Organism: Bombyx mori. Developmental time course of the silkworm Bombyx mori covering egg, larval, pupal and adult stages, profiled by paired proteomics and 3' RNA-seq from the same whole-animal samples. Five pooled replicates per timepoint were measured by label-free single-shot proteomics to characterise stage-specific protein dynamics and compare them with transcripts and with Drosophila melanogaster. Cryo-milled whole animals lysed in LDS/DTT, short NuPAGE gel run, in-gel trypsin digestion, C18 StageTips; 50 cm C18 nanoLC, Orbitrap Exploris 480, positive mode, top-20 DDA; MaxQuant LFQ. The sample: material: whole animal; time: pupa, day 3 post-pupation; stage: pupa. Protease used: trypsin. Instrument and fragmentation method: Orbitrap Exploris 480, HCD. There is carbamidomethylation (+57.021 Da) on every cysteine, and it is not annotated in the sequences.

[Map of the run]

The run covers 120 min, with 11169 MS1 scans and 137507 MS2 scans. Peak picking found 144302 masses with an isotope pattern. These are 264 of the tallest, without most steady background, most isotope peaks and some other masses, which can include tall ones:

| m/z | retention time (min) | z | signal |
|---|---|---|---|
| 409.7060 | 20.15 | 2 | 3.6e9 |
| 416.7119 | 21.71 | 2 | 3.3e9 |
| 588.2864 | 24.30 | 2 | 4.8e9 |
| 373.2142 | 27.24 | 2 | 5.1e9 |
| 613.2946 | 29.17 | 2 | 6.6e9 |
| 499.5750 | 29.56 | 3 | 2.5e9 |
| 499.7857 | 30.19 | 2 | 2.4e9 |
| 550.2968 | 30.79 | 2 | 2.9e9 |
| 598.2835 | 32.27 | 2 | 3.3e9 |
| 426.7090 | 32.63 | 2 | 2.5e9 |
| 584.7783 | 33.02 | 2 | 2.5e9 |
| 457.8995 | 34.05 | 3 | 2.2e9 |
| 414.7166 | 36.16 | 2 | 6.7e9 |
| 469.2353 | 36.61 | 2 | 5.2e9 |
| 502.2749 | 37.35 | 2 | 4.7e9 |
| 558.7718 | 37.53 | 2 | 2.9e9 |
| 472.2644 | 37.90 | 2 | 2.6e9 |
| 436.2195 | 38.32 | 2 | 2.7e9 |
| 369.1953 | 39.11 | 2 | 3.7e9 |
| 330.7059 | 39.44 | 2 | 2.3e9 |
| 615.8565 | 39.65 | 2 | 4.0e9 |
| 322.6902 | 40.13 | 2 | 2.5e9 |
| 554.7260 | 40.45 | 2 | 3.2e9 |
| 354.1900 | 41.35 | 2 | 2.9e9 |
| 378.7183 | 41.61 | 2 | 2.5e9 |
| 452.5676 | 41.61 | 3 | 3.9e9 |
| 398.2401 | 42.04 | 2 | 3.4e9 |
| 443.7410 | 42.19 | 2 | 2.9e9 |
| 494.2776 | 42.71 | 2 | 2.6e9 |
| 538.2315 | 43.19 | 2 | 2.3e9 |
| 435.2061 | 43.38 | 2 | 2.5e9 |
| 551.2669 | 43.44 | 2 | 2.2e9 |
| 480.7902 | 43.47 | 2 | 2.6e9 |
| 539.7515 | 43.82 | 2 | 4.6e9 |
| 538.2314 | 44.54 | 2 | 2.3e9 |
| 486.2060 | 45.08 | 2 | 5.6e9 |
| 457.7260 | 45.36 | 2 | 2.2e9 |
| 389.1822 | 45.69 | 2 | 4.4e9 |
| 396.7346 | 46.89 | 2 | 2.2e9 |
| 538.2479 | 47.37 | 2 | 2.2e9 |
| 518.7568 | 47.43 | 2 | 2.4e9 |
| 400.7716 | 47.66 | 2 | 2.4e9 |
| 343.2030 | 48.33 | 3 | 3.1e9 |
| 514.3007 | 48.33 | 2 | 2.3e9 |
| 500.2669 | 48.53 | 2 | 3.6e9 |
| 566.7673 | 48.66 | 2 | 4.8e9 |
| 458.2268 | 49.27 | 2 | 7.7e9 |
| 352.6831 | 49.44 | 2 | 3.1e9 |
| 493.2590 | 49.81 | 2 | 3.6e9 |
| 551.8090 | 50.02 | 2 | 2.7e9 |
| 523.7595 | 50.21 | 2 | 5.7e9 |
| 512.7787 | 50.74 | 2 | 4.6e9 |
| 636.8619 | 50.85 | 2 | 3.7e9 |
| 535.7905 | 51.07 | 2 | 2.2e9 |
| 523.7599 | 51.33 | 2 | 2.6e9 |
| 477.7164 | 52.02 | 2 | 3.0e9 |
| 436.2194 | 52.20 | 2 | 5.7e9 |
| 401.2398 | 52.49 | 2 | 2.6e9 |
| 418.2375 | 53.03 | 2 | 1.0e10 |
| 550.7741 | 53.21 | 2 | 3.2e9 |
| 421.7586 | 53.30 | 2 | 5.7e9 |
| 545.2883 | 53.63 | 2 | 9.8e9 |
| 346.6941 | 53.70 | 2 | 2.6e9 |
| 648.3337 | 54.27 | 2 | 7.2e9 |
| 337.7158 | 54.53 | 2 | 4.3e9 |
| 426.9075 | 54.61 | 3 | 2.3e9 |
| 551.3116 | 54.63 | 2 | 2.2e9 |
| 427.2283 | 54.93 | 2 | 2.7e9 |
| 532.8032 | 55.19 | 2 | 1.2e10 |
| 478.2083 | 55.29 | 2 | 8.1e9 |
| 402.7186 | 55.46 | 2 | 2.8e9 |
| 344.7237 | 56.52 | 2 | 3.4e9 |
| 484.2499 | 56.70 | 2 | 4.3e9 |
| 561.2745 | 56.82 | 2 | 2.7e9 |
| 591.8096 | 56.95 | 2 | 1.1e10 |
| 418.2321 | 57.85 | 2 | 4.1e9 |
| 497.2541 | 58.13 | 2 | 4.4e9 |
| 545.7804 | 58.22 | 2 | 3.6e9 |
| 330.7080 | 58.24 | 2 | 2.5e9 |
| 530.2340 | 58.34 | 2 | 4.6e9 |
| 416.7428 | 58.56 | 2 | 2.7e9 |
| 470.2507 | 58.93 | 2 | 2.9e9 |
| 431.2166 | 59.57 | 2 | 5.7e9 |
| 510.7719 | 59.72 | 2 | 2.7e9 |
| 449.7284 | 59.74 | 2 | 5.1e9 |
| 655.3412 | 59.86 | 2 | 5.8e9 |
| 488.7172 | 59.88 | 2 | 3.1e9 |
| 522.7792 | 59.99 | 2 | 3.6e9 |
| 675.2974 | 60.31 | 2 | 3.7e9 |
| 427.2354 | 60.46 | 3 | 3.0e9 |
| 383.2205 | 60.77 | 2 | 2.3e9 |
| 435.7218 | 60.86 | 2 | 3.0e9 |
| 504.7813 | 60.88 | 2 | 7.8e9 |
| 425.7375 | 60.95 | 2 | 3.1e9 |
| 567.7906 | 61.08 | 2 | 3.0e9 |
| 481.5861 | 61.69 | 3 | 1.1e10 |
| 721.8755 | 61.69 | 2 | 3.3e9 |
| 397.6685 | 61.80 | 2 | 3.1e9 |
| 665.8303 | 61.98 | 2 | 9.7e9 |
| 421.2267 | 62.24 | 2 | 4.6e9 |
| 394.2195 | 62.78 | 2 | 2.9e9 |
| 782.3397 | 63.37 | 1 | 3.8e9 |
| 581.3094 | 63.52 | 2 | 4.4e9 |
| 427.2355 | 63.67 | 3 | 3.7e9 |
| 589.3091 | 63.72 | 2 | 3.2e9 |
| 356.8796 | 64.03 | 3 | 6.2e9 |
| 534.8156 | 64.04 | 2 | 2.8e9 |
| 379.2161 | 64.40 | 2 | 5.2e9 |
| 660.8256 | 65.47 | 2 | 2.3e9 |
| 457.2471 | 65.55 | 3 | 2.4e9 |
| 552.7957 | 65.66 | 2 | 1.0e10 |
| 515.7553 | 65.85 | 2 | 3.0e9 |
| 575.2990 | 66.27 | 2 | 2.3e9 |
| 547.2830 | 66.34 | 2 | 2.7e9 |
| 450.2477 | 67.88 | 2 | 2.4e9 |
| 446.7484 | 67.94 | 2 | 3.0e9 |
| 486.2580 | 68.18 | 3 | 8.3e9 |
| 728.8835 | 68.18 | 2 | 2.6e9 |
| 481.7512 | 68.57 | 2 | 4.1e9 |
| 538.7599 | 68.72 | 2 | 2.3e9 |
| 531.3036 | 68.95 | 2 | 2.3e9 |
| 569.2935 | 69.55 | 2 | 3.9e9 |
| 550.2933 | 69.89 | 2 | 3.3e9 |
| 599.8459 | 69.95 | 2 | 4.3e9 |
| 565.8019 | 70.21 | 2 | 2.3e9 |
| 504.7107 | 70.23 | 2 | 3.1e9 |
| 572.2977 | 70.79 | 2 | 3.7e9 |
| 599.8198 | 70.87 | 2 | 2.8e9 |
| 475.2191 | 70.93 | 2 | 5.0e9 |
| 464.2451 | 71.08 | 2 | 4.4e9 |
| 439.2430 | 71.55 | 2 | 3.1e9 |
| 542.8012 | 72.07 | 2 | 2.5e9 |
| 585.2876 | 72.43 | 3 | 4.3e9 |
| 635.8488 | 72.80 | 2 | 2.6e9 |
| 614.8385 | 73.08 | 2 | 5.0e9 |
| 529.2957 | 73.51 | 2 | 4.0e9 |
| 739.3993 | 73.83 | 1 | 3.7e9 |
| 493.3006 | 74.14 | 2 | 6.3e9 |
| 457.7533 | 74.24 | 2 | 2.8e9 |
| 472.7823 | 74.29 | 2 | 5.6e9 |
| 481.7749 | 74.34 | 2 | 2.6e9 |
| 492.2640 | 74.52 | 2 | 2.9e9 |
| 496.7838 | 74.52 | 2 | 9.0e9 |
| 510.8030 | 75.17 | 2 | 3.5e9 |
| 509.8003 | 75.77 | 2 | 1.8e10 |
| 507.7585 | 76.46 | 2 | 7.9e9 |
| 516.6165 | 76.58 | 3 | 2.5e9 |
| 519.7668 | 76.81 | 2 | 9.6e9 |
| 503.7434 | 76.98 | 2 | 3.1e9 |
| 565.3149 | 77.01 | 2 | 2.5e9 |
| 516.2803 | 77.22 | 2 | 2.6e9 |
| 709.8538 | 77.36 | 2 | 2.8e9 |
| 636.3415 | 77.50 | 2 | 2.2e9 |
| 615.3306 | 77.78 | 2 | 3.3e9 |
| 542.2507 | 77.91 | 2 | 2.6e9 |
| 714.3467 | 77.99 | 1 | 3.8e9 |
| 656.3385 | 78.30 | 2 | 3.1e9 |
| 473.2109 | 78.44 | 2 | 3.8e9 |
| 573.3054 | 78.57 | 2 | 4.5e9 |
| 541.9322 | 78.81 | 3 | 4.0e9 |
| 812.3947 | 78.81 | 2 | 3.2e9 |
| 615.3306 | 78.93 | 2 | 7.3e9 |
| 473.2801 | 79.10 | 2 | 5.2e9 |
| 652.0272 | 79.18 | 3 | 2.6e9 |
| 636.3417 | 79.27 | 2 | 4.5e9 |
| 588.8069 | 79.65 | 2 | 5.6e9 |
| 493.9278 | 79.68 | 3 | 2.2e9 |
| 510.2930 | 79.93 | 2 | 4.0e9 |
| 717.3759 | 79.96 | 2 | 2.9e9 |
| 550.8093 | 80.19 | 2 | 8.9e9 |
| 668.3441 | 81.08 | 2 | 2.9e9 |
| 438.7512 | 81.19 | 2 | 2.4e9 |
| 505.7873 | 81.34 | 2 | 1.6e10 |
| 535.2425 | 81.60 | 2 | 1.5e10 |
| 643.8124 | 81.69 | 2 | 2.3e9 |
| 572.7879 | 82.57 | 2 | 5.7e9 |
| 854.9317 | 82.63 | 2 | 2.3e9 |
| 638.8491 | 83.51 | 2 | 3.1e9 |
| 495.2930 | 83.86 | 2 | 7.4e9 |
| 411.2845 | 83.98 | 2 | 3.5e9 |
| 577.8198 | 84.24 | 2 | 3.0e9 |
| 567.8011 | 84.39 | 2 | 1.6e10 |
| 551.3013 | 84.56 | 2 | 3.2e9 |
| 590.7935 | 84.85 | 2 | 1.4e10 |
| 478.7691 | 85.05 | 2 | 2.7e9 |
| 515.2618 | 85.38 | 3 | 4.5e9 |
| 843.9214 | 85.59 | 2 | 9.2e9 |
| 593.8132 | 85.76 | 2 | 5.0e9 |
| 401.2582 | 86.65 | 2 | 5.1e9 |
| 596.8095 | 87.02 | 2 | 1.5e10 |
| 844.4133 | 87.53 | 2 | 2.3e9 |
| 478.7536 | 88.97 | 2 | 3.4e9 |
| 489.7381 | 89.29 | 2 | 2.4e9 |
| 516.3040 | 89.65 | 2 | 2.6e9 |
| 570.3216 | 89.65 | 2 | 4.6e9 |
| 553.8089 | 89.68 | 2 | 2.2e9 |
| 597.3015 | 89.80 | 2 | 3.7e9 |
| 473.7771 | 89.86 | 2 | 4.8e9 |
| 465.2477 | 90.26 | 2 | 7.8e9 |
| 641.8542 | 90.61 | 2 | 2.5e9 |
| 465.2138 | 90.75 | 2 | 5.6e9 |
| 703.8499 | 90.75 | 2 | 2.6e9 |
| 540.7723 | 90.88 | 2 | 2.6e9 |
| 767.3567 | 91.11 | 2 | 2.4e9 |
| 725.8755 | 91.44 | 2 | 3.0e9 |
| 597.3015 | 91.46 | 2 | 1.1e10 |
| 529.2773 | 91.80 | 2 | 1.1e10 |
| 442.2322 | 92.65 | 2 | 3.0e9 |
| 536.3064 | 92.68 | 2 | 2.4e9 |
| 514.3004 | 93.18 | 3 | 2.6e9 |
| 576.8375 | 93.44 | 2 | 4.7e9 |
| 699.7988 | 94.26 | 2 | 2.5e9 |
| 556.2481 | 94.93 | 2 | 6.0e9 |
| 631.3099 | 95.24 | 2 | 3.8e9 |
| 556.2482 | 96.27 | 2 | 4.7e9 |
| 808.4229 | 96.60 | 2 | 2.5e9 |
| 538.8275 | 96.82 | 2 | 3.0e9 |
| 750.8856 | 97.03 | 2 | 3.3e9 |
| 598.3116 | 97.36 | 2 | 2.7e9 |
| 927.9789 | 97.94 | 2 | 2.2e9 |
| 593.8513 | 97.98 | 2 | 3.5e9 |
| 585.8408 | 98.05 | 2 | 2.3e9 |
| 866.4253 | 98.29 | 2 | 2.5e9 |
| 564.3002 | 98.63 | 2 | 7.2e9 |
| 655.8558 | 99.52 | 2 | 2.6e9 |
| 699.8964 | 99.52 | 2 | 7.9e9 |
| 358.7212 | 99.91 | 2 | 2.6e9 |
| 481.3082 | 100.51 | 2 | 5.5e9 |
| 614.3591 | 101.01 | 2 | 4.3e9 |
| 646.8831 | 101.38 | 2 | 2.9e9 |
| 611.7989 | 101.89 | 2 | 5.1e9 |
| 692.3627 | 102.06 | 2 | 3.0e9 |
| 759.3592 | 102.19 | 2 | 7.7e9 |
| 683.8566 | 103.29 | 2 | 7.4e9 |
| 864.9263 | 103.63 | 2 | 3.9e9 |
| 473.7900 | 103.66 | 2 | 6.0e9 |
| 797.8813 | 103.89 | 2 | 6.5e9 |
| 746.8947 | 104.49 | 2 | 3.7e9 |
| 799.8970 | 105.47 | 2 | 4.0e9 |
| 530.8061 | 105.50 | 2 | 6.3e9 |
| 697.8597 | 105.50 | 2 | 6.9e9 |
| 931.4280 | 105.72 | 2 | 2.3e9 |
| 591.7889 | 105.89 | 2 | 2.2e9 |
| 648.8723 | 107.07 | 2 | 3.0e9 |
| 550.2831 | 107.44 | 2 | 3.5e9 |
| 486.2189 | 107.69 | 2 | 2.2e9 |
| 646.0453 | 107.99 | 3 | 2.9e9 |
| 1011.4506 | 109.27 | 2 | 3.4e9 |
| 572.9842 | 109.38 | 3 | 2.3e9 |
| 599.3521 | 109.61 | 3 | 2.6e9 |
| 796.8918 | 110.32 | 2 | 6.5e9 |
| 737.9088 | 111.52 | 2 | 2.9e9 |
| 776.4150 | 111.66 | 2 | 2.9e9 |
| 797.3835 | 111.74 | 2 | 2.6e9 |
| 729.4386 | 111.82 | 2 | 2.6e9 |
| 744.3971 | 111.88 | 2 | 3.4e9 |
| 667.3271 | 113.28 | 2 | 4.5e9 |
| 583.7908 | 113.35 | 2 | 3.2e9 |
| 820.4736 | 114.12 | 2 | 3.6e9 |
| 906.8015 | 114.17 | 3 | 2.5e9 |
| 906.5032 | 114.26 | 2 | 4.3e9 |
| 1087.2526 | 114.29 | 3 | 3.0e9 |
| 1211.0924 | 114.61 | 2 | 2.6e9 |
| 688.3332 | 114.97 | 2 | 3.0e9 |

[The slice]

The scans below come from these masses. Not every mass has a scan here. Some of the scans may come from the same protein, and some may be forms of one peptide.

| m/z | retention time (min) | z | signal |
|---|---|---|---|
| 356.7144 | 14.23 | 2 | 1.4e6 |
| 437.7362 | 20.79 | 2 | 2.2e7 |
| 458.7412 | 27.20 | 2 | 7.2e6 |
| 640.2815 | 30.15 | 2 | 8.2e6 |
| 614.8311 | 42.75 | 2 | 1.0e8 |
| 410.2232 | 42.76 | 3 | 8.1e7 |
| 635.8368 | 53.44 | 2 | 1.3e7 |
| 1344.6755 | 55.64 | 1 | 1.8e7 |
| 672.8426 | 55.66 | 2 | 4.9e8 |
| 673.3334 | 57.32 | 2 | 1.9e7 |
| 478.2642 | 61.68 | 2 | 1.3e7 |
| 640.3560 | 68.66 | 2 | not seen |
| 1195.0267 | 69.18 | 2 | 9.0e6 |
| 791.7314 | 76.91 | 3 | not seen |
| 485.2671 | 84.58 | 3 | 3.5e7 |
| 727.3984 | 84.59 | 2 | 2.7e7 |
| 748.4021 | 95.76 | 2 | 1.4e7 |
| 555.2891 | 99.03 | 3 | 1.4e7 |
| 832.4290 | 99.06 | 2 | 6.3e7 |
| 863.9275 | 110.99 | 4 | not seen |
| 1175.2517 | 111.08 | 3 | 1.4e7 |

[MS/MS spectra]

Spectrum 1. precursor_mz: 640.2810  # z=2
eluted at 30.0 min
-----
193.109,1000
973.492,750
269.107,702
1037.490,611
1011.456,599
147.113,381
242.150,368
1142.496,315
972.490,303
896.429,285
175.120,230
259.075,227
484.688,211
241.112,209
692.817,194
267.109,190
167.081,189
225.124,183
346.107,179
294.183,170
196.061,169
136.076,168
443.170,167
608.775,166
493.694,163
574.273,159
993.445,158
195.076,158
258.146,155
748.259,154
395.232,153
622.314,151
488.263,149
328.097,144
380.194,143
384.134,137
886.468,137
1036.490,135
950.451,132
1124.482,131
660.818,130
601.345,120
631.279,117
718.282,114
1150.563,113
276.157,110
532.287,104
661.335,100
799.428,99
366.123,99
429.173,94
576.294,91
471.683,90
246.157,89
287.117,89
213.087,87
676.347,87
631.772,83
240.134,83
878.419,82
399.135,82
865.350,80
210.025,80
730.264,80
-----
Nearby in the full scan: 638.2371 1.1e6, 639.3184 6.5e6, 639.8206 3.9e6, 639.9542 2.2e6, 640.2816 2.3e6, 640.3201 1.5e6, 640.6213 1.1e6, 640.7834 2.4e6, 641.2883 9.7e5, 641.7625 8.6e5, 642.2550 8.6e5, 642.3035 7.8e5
Assignment: no reliable match

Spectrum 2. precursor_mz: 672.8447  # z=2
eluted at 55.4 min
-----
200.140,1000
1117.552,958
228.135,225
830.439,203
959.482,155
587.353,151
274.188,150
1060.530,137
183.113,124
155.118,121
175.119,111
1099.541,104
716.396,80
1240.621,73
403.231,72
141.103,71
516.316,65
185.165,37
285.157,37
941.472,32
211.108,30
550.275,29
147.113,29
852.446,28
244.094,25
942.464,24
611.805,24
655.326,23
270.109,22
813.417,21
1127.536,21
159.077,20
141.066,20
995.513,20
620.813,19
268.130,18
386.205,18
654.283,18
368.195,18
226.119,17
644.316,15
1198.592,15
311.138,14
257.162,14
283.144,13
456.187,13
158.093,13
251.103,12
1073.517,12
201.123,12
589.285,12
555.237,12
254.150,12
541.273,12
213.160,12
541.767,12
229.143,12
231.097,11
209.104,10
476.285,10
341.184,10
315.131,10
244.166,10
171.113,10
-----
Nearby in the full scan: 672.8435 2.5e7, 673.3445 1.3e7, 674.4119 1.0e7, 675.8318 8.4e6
Assignment: NIGTENEALEVR [0.99]
Source protein: LCP18 (692371, O96052)
Fragment assignments: y1 at 175.12; y2 at 274.19; y3 at 403.23; y4 at 516.32; y5 at 587.35; y6 at 716.40; y7 at 830.44; y8 at 959.48; y9 at 1060.53; y10 at 1117.55; b2 at 228.14; b3 at 285.16; b4 at 386.21; b9 at 942.46; y1-NH3 at 158.09; y7-NH3 at 813.42; y8-H2O at 941.47; y10-H2O at 1099.54; y10-H2O++ at 550.28; b2-NH3 at 211.11; b3-NH3 at 268.13; b4-H2O at 368.20; a2 at 200.14; a3 at 257.16; internal GT-H2O at 141.07; internal GT at 159.08; internal IG at 171.11; internal TE at 231.10; internal EN at 244.09; internal NEA at 315.13

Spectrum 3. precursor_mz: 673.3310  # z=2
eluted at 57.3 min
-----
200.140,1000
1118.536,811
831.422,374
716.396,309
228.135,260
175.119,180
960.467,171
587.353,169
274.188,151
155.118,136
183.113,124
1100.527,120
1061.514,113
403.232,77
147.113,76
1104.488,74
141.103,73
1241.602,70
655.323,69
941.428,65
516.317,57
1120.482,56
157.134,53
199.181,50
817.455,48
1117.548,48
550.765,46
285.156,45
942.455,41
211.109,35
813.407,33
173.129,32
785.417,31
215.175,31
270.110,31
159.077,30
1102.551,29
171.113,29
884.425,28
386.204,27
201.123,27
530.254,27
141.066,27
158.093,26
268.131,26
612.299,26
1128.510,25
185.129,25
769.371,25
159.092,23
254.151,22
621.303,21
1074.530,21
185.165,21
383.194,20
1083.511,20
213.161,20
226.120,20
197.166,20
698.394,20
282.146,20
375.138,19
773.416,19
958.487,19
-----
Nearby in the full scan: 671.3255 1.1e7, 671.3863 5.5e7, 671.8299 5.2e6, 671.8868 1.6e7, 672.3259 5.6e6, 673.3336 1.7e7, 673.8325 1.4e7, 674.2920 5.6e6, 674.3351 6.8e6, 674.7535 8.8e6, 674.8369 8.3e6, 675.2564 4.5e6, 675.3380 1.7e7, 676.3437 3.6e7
Relative to scan 2, this peptide measures about 0.97 Da heavier. Shared peaks include that scan's b3, b4, y1, y2, y3, y4, y5 and y6. Shifted by that mass: that scan's y7 to 831.42, y8 to 960.47, y9 to 1061.51, y10 to 1118.54.
Assignment: NIGTEN(deam)EALEVR [0.99]
Source protein: LCP18 (692371, O96052)
Fragment assignments: y1 at 175.12; y2 at 274.19; y3 at 403.23; y4 at 516.32; y5 at 587.35; y6 at 716.40; y7 at 831.42; y8 at 960.47; y9 at 1061.51; y10 at 1118.54; b2 at 228.14; b3 at 285.16; b4 at 386.20; y1-NH3 at 158.09; y7-H2O at 813.41; y8-H2O at 942.46; y10-H2O at 1100.53; y10-H2O++ at 550.77; b2-NH3 at 211.11; b3-NH3 at 268.13; a2 at 200.14; internal GT-H2O at 141.07; internal AL-CO at 157.13; internal GT at 159.08; internal IG at 171.11; internal AL at 185.13

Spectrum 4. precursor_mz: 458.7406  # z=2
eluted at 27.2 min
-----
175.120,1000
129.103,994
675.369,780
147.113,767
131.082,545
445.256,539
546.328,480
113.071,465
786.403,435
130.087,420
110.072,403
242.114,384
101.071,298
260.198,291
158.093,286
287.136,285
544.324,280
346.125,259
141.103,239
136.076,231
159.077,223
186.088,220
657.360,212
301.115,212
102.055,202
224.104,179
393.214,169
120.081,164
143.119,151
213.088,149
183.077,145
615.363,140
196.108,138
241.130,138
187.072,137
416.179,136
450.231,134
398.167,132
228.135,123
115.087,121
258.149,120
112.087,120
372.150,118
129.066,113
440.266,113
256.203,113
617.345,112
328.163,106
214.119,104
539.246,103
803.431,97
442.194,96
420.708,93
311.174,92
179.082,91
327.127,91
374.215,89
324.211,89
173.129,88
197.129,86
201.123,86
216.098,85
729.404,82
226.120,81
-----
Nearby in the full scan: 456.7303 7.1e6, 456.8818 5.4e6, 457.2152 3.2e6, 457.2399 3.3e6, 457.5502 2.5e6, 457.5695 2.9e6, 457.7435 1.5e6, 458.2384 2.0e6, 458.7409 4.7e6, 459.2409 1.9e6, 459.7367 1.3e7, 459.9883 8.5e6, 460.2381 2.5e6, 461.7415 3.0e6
Assignment: (ac)-AQETGQLK [0.85]
Source protein: LCP18 (692371, O96052)
Fragment assignments: y1 at 147.11; y2 at 260.20; y5 at 546.33; y6 at 675.37; y7 at 803.43; b2 at 242.11; y1-H2O at 129.10; y1-NH3 at 130.09; y6-H2O at 657.36; y7-NH3 at 786.40; y7-H2O++ at 393.21; b2-H2O at 224.10; a2 at 214.12; parent-NH3++ at 450.23; internal TGQ at 287.14; internal QETG at 416.18; immonium Q at 101.07; immonium E at 102.06

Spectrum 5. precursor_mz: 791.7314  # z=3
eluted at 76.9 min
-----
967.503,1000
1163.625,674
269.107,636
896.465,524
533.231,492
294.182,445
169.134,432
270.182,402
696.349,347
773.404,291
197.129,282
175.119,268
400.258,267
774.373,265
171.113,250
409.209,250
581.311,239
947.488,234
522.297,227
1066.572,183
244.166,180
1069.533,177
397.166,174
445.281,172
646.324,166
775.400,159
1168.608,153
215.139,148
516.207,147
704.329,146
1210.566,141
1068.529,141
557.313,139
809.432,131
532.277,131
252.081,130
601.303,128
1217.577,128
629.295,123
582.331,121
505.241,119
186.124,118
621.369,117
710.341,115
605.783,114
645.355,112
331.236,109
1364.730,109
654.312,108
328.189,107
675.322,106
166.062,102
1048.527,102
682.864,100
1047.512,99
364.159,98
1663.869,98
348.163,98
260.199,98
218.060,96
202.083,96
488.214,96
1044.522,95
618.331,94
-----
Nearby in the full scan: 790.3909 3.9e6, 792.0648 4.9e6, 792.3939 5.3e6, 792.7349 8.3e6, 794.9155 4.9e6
Assignment: MHQQGKPTSTNPVASIYAWTR [0.99]
Source protein: Isocitrate dehydrogenase [NADP] (100101164, Q1HQ47)
Fragment assignments: y1 at 175.12; y5 at 696.35; y6 at 809.43; y7 at 896.47; y8 at 967.50; y9 at 1066.57; y10 at 1163.63; b2 at 269.11; b3 at 397.17; b6 at 710.34; b11 at 1210.57; b11++ at 605.78; b12++ at 654.31; y19-NH3++ at 1044.52; b15-NH3++ at 774.37

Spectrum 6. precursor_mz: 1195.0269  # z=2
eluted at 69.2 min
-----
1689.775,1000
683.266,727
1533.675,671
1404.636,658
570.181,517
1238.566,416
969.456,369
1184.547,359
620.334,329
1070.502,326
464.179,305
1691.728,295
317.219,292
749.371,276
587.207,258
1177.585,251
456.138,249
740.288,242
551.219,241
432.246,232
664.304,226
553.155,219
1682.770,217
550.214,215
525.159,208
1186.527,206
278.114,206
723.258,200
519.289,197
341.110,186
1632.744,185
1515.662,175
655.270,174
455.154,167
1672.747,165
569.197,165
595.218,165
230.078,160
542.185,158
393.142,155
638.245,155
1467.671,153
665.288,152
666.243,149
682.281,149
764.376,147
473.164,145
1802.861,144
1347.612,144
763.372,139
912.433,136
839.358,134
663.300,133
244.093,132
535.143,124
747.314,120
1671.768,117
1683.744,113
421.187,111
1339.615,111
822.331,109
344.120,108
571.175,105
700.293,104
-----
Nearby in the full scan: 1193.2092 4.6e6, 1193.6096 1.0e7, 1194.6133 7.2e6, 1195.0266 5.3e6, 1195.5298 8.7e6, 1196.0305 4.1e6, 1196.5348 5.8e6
Assignment: QDNDNIGVEGYNTGYETSN(deam)GIK [0.99]
Source protein: LCP18 (692371, O96052)
Fragment assignments: y3 at 317.22; y4 at 432.25; y7 at 749.37; y8 at 912.43; y9 at 969.46; y10 at 1070.50; y11 at 1184.55; y12 at 1347.61; y13 at 1404.64; y14 at 1533.68; y15 at 1632.74; y16 at 1689.78; y17 at 1802.86; b2 at 244.09; b4 at 473.16; b5 at 587.21; b6 at 700.29; y14-H2O at 1515.66; y16-H2O at 1671.77; y16-NH3 at 1672.75; b3-NH3 at 341.11; b4-H2O at 455.15; b4-NH3 at 456.14; b5-H2O at 569.20; b5-NH3 at 570.18; b6-H2O at 682.28; b6-NH3 at 683.27; b7-NH3 at 740.29; b8-NH3 at 839.36; internal DN at 230.08; internal YN at 278.11; internal NDN at 344.12; internal EGYN at 464.18

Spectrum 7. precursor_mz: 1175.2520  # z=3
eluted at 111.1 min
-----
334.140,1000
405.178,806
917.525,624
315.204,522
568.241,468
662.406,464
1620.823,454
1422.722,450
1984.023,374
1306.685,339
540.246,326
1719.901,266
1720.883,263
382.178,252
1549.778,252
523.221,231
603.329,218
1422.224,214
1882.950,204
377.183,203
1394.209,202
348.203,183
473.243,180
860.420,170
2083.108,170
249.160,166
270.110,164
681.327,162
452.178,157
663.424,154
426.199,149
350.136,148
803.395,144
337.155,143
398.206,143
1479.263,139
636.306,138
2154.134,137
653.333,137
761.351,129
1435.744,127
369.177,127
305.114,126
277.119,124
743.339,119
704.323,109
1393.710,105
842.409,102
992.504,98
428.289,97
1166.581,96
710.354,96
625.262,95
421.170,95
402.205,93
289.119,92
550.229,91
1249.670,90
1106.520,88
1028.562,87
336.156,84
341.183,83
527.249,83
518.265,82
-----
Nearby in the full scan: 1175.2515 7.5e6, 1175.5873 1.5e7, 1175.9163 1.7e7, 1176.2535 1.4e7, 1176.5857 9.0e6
Assignment: GEFAYIGPDGVTYAVTYVANEGGFQPSAPHIPKA [0.90]
Source protein: LCP18 (692371, O96052)
Fragment assignments: y3 at 315.20; y4 at 428.29; y6 at 662.41; y9 at 917.53; y12 at 1249.67; y13 at 1306.69; y14 at 1435.74; y15 at 1549.78; y16 at 1620.82; y17 at 1719.90; y18 at 1882.95; y19 at 1984.02; y19++ at 992.50; y21 at 2154.13; y27++ at 1393.71; y28++ at 1422.22; b3 at 334.14; b4 at 405.18; b5 at 568.24; b6 at 681.33; b11 at 1106.52; y10-NH3 at 1028.56; b5-H2O at 550.23; a4 at 377.18; a5 at 540.25; a6 at 653.33; internal GPD at 270.11; internal EF at 277.12; internal TYA at 336.16; internal PHI at 348.20; internal PDGV at 369.18; internal FAY at 382.18; internal PSAPHI at 603.33; y27++ 13C at 1394.21; y28++ 13C at 1422.72

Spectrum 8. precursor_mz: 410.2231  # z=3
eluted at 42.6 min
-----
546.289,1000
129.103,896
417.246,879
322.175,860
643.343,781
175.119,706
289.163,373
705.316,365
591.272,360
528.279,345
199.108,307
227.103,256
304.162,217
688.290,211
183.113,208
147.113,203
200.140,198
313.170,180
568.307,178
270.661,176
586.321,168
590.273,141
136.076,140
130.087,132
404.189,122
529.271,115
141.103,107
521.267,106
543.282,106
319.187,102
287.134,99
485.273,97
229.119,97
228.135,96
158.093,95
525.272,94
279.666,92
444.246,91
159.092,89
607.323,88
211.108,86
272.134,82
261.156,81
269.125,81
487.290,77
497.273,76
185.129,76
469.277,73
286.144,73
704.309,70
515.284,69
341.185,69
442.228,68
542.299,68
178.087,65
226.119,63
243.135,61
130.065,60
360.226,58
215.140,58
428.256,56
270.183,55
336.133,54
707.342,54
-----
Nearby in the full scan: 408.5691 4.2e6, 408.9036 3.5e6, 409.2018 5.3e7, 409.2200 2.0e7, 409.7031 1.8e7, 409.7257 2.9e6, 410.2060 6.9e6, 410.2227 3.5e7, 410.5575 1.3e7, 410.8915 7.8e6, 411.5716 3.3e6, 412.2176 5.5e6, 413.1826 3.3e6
Assignment: AKLDGTPELER [0.99]
Source protein: Isocitrate dehydrogenase [NADP] (100101164, Q1HQ47)
Fragment assignments: y1 at 175.12; y2 at 304.16; y3 at 417.25; y4 at 546.29; y5 at 643.34; y5++ at 322.18; b2 at 200.14; b4 at 428.26; b5 at 485.27; b6 at 586.32; y1-NH3 at 158.09; y2-NH3 at 287.13; y4-H2O at 528.28; y5-H2O++ at 313.17; b2-NH3 at 183.11; b6-H2O at 568.31; internal TP at 199.11; internal EL-CO at 215.14; internal PE at 227.10; internal LD at 229.12; internal EL at 243.14

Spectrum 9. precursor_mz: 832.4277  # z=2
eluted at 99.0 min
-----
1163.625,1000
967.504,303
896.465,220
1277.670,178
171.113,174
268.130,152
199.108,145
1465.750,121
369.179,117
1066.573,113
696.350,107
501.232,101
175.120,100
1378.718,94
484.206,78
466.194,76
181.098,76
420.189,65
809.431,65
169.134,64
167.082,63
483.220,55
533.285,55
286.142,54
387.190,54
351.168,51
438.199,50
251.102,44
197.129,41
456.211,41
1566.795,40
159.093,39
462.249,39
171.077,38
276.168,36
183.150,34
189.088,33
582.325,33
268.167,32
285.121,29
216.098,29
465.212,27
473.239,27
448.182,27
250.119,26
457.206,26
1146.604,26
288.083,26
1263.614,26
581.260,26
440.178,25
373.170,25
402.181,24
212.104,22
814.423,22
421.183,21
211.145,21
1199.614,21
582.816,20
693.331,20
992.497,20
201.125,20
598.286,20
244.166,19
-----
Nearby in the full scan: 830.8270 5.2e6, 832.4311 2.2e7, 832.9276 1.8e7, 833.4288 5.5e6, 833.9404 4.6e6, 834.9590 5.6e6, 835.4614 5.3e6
Against scan 5, this peptide measures about 709.33 Da lighter. Recurring here: scan 5's y1, y5, y6, y7, y8, y9 and y10. Shifted by that mass: scan 5's b11 to 501.23 (b5 here).
Assignment: PTSTNPVASIYAWTR [0.99]
Source protein: Isocitrate dehydrogenase [NADP] (100101164, Q1HQ47)
Fragment assignments: y1 at 175.12; y2 at 276.17; y3 at 462.25; y4 at 533.29; y5 at 696.35; y6 at 809.43; y7 at 896.47; y8 at 967.50; y9 at 1066.57; y10 at 1163.63; y11 at 1277.67; y12 at 1378.72; y13 at 1465.75; y14 at 1566.80; b2 at 199.11; b3 at 286.14; b4 at 387.19; b5 at 501.23; b6 at 598.29; y10-NH3 at 1146.60; b2-H2O at 181.10; b3-H2O at 268.13; b4-H2O at 369.18; b5-H2O at 483.22; b5-NH3 at 484.21; b6-NH3 at 581.26; a2 at 171.11; a5 at 473.24; internal PV-CO at 169.13; internal TS-H2O at 171.08; internal TS at 189.09; internal PV at 197.13; internal SI at 201.13; internal NP at 212.10; internal TN at 216.10; internal PVA at 268.17; immonium W at 159.09

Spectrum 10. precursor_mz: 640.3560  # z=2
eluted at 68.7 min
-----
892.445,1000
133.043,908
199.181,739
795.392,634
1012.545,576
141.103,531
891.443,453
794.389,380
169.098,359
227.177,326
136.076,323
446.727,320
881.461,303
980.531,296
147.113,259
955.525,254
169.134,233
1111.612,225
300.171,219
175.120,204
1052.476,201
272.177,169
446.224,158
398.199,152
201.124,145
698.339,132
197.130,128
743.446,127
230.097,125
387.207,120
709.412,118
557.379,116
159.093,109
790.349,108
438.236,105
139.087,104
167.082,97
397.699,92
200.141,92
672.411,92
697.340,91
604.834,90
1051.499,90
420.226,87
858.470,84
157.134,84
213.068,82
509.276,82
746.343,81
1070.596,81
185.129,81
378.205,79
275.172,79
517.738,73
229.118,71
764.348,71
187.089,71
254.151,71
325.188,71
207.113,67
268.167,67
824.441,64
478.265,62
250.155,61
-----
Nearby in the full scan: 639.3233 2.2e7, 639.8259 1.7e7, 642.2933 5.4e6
Assignment: APVGPDADAVVIR [0.99]
Source protein: LCP18 (692371, O96052)
Fragment assignments: y1 at 175.12; y5 at 557.38; y6 at 672.41; y7 at 743.45; y8 at 858.47; y9 at 955.53; y9++ at 478.27; y10 at 1012.55; y11 at 1111.61; y12++ at 604.83; b2 at 169.10; b3 at 268.17; b4 at 325.19; b3-H2O at 250.16; a2 at 141.10; internal PVG at 254.15

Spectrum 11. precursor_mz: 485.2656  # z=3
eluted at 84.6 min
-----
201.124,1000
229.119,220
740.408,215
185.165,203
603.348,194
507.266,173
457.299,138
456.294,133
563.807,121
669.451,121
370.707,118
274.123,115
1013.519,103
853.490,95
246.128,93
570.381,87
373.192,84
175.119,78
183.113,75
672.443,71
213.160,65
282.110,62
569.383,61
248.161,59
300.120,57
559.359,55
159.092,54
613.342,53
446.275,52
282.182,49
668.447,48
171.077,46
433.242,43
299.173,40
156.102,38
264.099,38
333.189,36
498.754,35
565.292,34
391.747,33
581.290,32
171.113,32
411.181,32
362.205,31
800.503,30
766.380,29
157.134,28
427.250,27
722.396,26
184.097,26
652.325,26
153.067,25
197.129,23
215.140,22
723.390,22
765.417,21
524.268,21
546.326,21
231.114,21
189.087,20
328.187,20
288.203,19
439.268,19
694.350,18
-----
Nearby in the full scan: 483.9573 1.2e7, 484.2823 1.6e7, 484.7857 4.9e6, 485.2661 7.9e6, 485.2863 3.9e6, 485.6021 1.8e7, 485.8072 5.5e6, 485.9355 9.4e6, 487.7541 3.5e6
Assignment: DLVICIHGLANTK [0.99]
Source protein: Isocitrate dehydrogenase [NADP] (100101164, Q1HQ47)
Fragment assignments: y2 at 248.16; y3 at 362.21; y4 at 433.24; y5 at 546.33; y6 at 603.35; y7 at 740.41; y7++ at 370.71; y8 at 853.49; y8++ at 427.25; y9 at 1013.52; y9++ at 507.27; y10++ at 563.81; y11++ at 613.34; b2 at 229.12; b3 at 328.19; y7-H2O at 722.40; y9-NH3++ at 498.75; a2 at 201.12; internal LV-CO at 185.17; internal LV at 213.16; internal IC-CO at 246.13; internal IC at 274.12; internal VIC at 373.19; internal CIH at 411.18; internal ICIH at 524.27
Probable second peptide in the scan: GLQLILGTR, 2+, precursor 485.81. Ions: b2 at 171.11; y1 at 175.12; b3 at 299.17; y3 at 333.19; y4 at 446.28; y5 at 559.36; y6 at 672.44; y7 at 800.50

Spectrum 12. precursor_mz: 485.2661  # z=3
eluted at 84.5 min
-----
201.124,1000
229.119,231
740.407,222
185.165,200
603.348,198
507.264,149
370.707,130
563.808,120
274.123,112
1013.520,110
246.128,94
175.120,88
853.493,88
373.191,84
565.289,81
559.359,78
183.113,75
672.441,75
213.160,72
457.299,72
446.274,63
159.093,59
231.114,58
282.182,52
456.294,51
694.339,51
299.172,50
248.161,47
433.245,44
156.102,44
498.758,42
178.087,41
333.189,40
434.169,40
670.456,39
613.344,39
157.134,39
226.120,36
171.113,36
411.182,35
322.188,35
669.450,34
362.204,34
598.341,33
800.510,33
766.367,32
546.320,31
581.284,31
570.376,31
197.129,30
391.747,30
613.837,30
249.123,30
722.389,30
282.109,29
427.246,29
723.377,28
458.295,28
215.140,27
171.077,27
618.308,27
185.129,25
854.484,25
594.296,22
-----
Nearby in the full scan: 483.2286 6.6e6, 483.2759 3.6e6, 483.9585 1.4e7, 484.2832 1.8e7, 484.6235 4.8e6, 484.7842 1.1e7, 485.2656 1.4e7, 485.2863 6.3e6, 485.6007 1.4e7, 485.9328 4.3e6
Same precursor as scan 11 and at about the same time. Recurring here: that scan's y7, y7++, y8, y8++, y9, y9++, y10++ and y11++.
Assignment: DLVICIHGLANTK [0.99]
Source protein: Isocitrate dehydrogenase [NADP] (100101164, Q1HQ47)
Fragment assignments: y2 at 248.16; y3 at 362.20; y4 at 433.25; y5 at 546.32; y6 at 603.35; y7 at 740.41; y7++ at 370.71; y8 at 853.49; y8++ at 427.25; y9 at 1013.52; y9++ at 507.26; y10++ at 563.81; y11++ at 613.34; b2 at 229.12; y7-NH3 at 723.38; a2 at 201.12; internal LA-CO at 157.13; internal LA at 185.13; internal LV-CO at 185.17; internal LV at 213.16; internal IC-CO at 246.13; internal IC at 274.12; internal VIC at 373.19; internal CIH at 411.18
Probable second peptide in the scan: GLQLILGTR, 2+, precursor 485.81. Ions: b2 at 171.11; y1 at 175.12; b3 at 299.17; y3 at 333.19; y4 at 446.27; y5 at 559.36; y6 at 672.44

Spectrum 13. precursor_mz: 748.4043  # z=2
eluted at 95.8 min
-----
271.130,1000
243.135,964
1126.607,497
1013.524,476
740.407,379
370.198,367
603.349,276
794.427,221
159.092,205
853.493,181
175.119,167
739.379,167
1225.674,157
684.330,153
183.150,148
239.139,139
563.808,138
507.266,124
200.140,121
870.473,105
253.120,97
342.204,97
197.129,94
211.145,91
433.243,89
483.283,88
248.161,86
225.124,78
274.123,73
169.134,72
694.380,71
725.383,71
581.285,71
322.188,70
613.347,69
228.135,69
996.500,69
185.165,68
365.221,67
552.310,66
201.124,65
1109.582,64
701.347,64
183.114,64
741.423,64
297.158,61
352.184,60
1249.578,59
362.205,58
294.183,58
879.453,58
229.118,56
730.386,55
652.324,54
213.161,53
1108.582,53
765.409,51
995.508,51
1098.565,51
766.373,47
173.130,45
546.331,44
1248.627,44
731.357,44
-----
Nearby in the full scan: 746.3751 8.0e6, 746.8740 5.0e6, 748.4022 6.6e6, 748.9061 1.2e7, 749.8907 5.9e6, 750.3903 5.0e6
Relative to scan 12, this peptide measures about 42.02 Da heavier. Shared peaks include scan 12's y5, y6, y7, y8, y9, y9++, y10++ and y11++. Moved by the same mass: that scan's b2 to 271.13.
Assignment: (ac)-DLVICIHGLANTK [0.80]
Source protein: Isocitrate dehydrogenase [NADP] (100101164, Q1HQ47), if the peptide is right
Fragment assignments: y2 at 248.16; y3 at 362.21; y4 at 433.24; y5 at 546.33; y6 at 603.35; y7 at 740.41; y8 at 853.49; y9 at 1013.52; y9++ at 507.27; y10 at 1126.61; y10++ at 563.81; y11 at 1225.67; y11++ at 613.35; b2 at 271.13; b3 at 370.20; b4 at 483.28; y9-H2O at 995.51; y9-NH3 at 996.50; y10-NH3 at 1109.58; b2-H2O at 253.12; a2 at 243.14; a3 at 342.20; internal LV-CO at 185.17; internal LV at 213.16; internal IC at 274.12

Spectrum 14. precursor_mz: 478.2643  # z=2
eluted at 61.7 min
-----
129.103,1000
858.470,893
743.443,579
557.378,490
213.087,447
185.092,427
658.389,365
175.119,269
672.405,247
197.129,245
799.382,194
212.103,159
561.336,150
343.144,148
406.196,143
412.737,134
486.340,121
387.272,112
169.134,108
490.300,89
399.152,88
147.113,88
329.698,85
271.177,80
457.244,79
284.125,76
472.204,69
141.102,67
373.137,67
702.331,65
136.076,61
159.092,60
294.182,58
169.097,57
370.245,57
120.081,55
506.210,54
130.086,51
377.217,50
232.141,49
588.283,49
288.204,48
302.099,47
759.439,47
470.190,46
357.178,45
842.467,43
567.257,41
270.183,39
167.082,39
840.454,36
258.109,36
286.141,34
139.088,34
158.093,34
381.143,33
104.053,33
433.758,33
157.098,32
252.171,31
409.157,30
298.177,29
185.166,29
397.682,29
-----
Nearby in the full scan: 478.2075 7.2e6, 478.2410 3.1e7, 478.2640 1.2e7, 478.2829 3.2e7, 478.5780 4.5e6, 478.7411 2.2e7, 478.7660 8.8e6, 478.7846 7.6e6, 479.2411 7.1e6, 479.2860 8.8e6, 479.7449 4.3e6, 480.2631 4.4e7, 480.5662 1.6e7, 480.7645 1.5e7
Relative to scan 10, the neutral mass is about 324.18 Da lighter. Recurring here: that scan's y1, y5, y6, y7 and y8.
Assignment: PDADAVVIR [0.99]
Source protein: LCP18 (692371, O96052)
Fragment assignments: y1 at 175.12; y2 at 288.20; y3 at 387.27; y4 at 486.34; y5 at 557.38; y6 at 672.41; y7 at 743.44; y8 at 858.47; b2 at 213.09; b3 at 284.13; b4 at 399.15; b5 at 470.19; y1-NH3 at 158.09; y2-NH3 at 271.18; y3-NH3 at 370.25; y8-H2O at 840.45; b4-H2O at 381.14; a2 at 185.09; internal ADA at 258.11; internal AVV at 270.18; internal DAV at 286.14; internal DAD at 302.10; internal ADAV at 357.18; internal DADA at 373.14

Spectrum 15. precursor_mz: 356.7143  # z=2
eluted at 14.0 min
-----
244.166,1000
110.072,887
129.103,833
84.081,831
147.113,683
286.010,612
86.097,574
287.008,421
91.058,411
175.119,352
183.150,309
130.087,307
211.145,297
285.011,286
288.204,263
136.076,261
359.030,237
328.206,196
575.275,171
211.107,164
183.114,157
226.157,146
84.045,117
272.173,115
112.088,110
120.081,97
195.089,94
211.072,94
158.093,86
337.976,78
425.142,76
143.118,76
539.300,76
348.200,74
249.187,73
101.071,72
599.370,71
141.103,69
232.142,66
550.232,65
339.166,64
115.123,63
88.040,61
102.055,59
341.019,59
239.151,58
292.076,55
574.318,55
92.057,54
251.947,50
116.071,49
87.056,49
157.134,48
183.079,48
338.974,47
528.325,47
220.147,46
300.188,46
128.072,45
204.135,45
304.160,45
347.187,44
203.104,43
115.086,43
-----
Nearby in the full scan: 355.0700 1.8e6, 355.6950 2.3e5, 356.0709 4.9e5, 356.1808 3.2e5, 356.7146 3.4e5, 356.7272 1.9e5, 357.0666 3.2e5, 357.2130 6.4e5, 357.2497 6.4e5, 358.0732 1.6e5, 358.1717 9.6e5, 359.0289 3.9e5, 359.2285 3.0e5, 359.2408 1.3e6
Assignment: no peptide assigned

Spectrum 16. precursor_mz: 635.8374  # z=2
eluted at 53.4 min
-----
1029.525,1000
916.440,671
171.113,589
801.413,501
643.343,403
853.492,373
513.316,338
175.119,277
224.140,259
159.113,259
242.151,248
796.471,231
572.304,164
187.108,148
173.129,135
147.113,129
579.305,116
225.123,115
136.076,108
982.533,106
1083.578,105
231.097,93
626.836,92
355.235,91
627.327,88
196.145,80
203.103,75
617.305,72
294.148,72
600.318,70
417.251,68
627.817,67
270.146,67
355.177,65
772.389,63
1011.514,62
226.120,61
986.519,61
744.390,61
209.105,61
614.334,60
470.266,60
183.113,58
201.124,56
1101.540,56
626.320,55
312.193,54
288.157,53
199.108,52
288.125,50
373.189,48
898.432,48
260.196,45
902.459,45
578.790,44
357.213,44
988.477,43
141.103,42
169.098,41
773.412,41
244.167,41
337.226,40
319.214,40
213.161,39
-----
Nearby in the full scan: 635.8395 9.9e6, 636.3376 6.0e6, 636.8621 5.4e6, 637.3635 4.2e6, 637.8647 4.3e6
Relative to scan 8, the neutral mass is about 42.01 Da heavier. The peaks in common include that scan's y1, y3 and y5. Moved by the same mass: that scan's b2 to 242.15, b4 to 470.27.
Assignment: (ac)-AKLDGTPELER [0.80]
Source protein: Isocitrate dehydrogenase [NADP] (100101164, Q1HQ47), if the peptide is right
Fragment assignments: y1 at 175.12; y3 at 417.25; y5 at 643.34; y6 at 744.39; y7 at 801.41; y8 at 916.44; y9 at 1029.53; b2 at 242.15; b3 at 355.24; b4 at 470.27; y5-NH3 at 626.32; y8-H2O at 898.43; y9-H2O at 1011.51; b2-H2O at 224.14; b2-NH3 at 225.12; b3-H2O at 337.23; parent-H2O++ at 626.84; parent-NH3++ at 627.33; internal TP-CO at 171.11; internal TP at 199.11; internal KLD at 357.21

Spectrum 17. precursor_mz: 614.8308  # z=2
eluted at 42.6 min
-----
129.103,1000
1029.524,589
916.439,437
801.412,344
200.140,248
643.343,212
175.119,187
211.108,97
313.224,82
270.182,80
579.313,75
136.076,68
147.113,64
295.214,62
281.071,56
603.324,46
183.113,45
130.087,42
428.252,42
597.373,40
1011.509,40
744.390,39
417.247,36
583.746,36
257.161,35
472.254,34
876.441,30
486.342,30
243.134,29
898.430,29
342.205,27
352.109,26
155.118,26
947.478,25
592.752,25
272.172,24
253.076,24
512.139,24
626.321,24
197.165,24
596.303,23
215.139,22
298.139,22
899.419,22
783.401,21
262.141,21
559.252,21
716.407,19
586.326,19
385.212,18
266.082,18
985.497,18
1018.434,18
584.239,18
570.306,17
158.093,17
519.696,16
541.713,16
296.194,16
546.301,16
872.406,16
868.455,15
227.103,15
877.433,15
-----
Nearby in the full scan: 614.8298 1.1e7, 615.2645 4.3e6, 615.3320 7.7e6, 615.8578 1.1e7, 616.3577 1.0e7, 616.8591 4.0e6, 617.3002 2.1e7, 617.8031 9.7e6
The same neutral mass as scan 8, at another charge and at about the same time. Recurring here: scan 8's b2, b4, b6, y1, y3 and y5.
Assignment: AKLDGTPELER [0.99]
Source protein: Isocitrate dehydrogenase [NADP] (100101164, Q1HQ47)
Fragment assignments: y1 at 175.12; y3 at 417.25; y5 at 643.34; y6 at 744.39; y7 at 801.41; y8 at 916.44; y9 at 1029.52; y10++ at 579.31; b2 at 200.14; b3 at 313.22; b4 at 428.25; b6 at 586.33; y1-NH3 at 158.09; y5-NH3 at 626.32; y7-H2O at 783.40; y8-H2O at 898.43; y8-NH3 at 899.42; y9-H2O at 1011.51; y10-H2O++ at 570.31; b2-NH3 at 183.11; b3-H2O at 295.21; b3-NH3 at 296.19; internal EL-CO at 215.14; internal PE at 227.10; internal EL at 243.13

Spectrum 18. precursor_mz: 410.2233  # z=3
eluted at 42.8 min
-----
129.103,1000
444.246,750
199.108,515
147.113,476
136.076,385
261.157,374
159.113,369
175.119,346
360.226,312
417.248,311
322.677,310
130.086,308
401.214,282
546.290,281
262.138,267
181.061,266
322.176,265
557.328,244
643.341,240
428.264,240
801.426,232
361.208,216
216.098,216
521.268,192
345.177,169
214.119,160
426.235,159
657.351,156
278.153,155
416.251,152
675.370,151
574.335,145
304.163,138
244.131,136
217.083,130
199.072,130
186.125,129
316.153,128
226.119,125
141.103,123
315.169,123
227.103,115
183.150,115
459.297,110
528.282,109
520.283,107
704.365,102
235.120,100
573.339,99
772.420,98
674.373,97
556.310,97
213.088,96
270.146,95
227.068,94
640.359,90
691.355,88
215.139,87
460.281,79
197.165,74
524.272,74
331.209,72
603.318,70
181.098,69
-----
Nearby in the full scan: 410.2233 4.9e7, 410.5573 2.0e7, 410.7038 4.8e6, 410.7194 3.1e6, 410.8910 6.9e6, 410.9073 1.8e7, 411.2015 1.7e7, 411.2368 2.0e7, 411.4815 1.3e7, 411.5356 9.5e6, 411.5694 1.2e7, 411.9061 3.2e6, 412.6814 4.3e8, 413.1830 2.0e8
Same precursor as scan 8 and at about the same time. The peaks in common include scan 8's y1, y2, y3, y4, y5 and y5++.
Assignment: AKLDGTPELER [0.99]
Source protein: Isocitrate dehydrogenase [NADP] (100101164, Q1HQ47)
Fragment assignments: y1 at 175.12; y2 at 304.16; y3 at 417.25; y4 at 546.29; y5 at 643.34; y5++ at 322.18; y7++ at 401.21; y4-H2O at 528.28
Probable second peptide in the scan: KSEVITNVVNK, 3+, precursor 410.91. Ions: y1 at 147.11; y2 at 261.16; b3 at 345.18; y3 at 360.23; b4 at 444.25; y4 at 459.30; b5 at 557.33; y5 at 573.34; b7 at 772.42

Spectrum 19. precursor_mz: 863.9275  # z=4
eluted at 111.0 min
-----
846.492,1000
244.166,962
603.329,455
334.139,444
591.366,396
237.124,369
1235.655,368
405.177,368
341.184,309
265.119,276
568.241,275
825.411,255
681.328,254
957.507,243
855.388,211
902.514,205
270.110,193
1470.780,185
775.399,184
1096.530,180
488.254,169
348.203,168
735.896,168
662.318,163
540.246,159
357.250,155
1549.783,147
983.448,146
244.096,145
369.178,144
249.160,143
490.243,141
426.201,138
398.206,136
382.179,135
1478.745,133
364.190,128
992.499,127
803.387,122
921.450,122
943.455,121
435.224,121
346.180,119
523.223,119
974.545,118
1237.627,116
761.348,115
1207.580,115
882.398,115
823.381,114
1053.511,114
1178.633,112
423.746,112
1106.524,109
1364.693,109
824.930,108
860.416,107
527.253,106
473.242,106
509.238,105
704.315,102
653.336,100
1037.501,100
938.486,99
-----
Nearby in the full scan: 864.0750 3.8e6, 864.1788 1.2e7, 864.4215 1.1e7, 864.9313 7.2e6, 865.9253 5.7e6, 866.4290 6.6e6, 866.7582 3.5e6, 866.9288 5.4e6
Against scan 7, the neutral mass is about 71.05 Da lighter. The peaks in common include scan 7's b3, b4, b5, b6 and b11. Moved by the same mass: that scan's y6 to 591.37 (y5 here), y12 to 1178.63 (y11 here), y13 to 1235.66 (y12 here), y14 to 1364.69 (y13 here), y15 to 1478.75 (y14 here).
Assignment: GEFAYIGPDGVTYAVTYVANEGGFQPSAPHIPK [0.99]
Source protein: LCP18 (692371, O96052)
Fragment assignments: y2 at 244.17; y3 at 357.25; y5 at 591.37; y8 at 846.49; y8++ at 423.75; y9 at 974.55; y11 at 1178.63; y12 at 1235.66; y13 at 1364.69; y14 at 1478.75; y15 at 1549.78; y15++ at 775.40; y16++ at 824.93; b3 at 334.14; b4 at 405.18; b5 at 568.24; b6 at 681.33; b11 at 1106.52; b12 at 1207.58; y9-NH3 at 957.51; a5 at 540.25; a6 at 653.34; internal TY-CO at 237.12; internal NE at 244.10; internal TY at 265.12; internal GPD at 270.11; internal VTY-H2O at 346.18; internal PHI at 348.20; internal VTY at 364.19; internal PDGV at 369.18; internal FAY at 382.18; internal VTYA at 435.22; internal PSAPH at 490.24; internal PSAPHI at 603.33

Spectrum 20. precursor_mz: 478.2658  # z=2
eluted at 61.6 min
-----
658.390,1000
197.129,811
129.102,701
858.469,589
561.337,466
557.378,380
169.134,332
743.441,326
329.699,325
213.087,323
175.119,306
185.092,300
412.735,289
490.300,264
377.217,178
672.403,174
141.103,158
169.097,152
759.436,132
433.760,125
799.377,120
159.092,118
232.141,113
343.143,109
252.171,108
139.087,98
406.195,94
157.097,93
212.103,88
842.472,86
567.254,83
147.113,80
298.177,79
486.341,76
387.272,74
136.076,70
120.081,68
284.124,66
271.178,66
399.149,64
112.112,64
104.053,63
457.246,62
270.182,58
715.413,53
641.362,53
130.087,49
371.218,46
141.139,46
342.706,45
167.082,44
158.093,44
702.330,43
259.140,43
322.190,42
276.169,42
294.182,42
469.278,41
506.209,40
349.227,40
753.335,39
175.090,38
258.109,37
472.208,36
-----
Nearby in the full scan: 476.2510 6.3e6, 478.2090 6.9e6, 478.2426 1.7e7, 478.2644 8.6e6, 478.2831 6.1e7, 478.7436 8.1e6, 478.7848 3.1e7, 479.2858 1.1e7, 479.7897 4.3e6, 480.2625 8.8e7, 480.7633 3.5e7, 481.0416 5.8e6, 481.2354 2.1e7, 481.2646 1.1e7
Same precursor as scan 14 and at about the same time. The peaks in common include that scan's b4, y1, y3, y4, y5, y6, y7 and y8.
Assignment: PDADAVVIR [0.99]
Source protein: LCP18 (692371, O96052)
Fragment assignments: y1 at 175.12; y3 at 387.27; y4 at 486.34; y5 at 557.38; y6 at 672.40; y7 at 743.44; y8 at 858.47; b2 at 213.09; b3 at 284.12; b4 at 399.15; y1-NH3 at 158.09; y2-NH3 at 271.18; a2 at 185.09; internal ADA at 258.11; internal AVV at 270.18

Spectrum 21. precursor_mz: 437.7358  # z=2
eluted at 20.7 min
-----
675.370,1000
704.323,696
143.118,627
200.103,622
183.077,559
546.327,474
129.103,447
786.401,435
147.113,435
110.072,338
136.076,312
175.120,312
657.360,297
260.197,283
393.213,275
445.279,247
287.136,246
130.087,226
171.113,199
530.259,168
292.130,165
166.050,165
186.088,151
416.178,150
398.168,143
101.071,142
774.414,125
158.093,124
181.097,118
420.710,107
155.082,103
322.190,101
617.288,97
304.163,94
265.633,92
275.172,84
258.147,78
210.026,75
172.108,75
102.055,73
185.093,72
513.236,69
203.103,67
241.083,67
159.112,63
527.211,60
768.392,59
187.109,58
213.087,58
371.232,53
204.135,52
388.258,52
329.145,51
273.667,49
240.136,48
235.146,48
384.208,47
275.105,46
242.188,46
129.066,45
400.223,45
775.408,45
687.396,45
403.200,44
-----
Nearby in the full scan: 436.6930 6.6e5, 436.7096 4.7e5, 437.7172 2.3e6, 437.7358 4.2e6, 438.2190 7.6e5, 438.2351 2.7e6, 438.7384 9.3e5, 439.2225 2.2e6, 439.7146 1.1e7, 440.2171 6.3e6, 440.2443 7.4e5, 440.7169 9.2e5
Relative to scan 4, the neutral mass is about 42.01 Da lighter. Recurring here: scan 4's y1, y2, y5 and y6. Shifted by that mass: scan 4's b2 to 200.10.
Assignment: AQETGQLK [0.99]
Source protein: LCP18 (692371, O96052)
Fragment assignments: y1 at 147.11; y2 at 260.20; y3 at 388.26; y4 at 445.28; y5 at 546.33; y5++ at 273.67; y6 at 675.37; b2 at 200.10; b3 at 329.15; y1-H2O at 129.10; y1-NH3 at 130.09; y2-H2O at 242.19; y3-NH3 at 371.23; y6-H2O at 657.36; y7-NH3 at 786.40; y7-H2O++ at 393.21; b2-NH3 at 183.08; a2 at 172.11; internal GQ-CO at 158.09; internal GQ at 186.09; internal TGQ at 287.14; internal TGQL at 400.22; internal QETG at 416.18; immonium Q at 101.07; immonium E at 102.06
Probable second peptide in the scan: AVSSPEER, 2+, precursor 437.72. Ions: b2 at 171.11; y1 at 175.12; b3 at 258.15; y2 at 304.16; y4 at 530.26; y5 at 617.29; y6 at 704.32

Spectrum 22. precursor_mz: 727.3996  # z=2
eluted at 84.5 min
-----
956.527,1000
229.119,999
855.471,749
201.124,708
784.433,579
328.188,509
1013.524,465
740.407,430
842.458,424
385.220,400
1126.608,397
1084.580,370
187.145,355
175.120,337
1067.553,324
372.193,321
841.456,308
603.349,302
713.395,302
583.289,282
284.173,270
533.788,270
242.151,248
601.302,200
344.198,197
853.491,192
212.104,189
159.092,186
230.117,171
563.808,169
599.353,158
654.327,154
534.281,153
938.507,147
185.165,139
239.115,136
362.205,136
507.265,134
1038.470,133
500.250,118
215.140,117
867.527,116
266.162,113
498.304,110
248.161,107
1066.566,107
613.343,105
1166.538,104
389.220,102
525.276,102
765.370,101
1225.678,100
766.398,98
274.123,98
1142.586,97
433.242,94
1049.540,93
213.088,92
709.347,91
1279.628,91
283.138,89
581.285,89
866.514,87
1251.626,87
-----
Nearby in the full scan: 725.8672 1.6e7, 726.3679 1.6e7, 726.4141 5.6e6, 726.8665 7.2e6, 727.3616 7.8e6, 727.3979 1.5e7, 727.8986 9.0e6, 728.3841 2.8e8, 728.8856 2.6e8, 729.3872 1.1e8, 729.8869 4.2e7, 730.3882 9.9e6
Same neutral mass as scan 12, at another charge and at about the same time. The peaks in common include scan 12's y4, y6, y7, y8, y9, y9++, y10++ and y11++.
Assignment: DLVICIHGLANTK [0.99]
Source protein: Isocitrate dehydrogenase [NADP] (100101164, Q1HQ47)
Fragment assignments: y2 at 248.16; y3 at 362.21; y4 at 433.24; y6 at 603.35; y7 at 740.41; y8 at 853.49; y9 at 1013.52; y9++ at 507.27; y10 at 1126.61; y10++ at 563.81; y11 at 1225.68; y11++ at 613.34; b2 at 229.12; b3 at 328.19; b5 at 601.30; y3-H2O at 344.20; b5-H2O at 583.29; a2 at 201.12; internal GLA at 242.15

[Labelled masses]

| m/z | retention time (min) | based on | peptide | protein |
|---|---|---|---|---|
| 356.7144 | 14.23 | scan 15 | unknown | - |
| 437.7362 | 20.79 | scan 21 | AQETGQLK | LCP18 (O96052) |
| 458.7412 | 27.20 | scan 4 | (ac)-AQETGQLK | LCP18 (O96052) |
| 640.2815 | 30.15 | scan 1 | unknown | - |
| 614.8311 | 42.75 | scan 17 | AKLDGTPELER | Isocitrate dehydrogenase [NADP] (Q1HQ47) |
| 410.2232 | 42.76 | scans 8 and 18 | AKLDGTPELER | Isocitrate dehydrogenase [NADP] (Q1HQ47) |
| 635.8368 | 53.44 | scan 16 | (ac)-AKLDGTPELER (uncertain) | Isocitrate dehydrogenase [NADP] (Q1HQ47), if the peptide is right |
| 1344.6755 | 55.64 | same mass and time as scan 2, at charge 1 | NIGTENEALEVR | LCP18 (O96052) |
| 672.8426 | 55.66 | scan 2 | NIGTENEALEVR | LCP18 (O96052) |
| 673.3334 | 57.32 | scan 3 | NIGTEN(deam)EALEVR | LCP18 (O96052) |
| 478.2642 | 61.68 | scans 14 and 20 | PDADAVVIR | LCP18 (O96052) |
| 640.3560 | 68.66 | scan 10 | APVGPDADAVVIR | LCP18 (O96052) |
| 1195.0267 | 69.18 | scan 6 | QDNDNIGVEGYNTGYETSN(deam)GIK | LCP18 (O96052) |
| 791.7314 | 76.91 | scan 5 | MHQQGKPTSTNPVASIYAWTR | Isocitrate dehydrogenase [NADP] (Q1HQ47) |
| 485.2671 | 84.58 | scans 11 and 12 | DLVICIHGLANTK | Isocitrate dehydrogenase [NADP] (Q1HQ47) |
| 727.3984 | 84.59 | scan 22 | DLVICIHGLANTK | Isocitrate dehydrogenase [NADP] (Q1HQ47) |
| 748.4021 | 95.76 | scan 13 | (ac)-DLVICIHGLANTK (uncertain) | Isocitrate dehydrogenase [NADP] (Q1HQ47), if the peptide is right |
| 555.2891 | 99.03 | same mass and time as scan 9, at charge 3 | PTSTNPVASIYAWTR | Isocitrate dehydrogenase [NADP] (Q1HQ47) |
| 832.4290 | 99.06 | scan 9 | PTSTNPVASIYAWTR | Isocitrate dehydrogenase [NADP] (Q1HQ47) |
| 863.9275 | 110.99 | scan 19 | GEFAYIGPDGVTYAVTYVANEGGFQPSAPHIPK | LCP18 (O96052) |
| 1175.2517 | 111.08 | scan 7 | GEFAYIGPDGVTYAVTYVANEGGFQPSAPHIPKA | LCP18 (O96052) |

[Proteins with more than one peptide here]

- Scans 2, 3, 4, 6, 7, 10, 14, 19, 20 and 21: 7 peptides of LCP18 (692371, O96052). These scans cover residues 17-105 of its 105 residues.
- Scans 5, 8, 9, 11, 12, 17, 18 and 22: 4 peptides of Isocitrate dehydrogenase [NADP] (100101164, Q1HQ47). These scans cover residues 341-361, 367-377 and 398-410 of its 435 residues. Scans 13 and 16 may belong here too.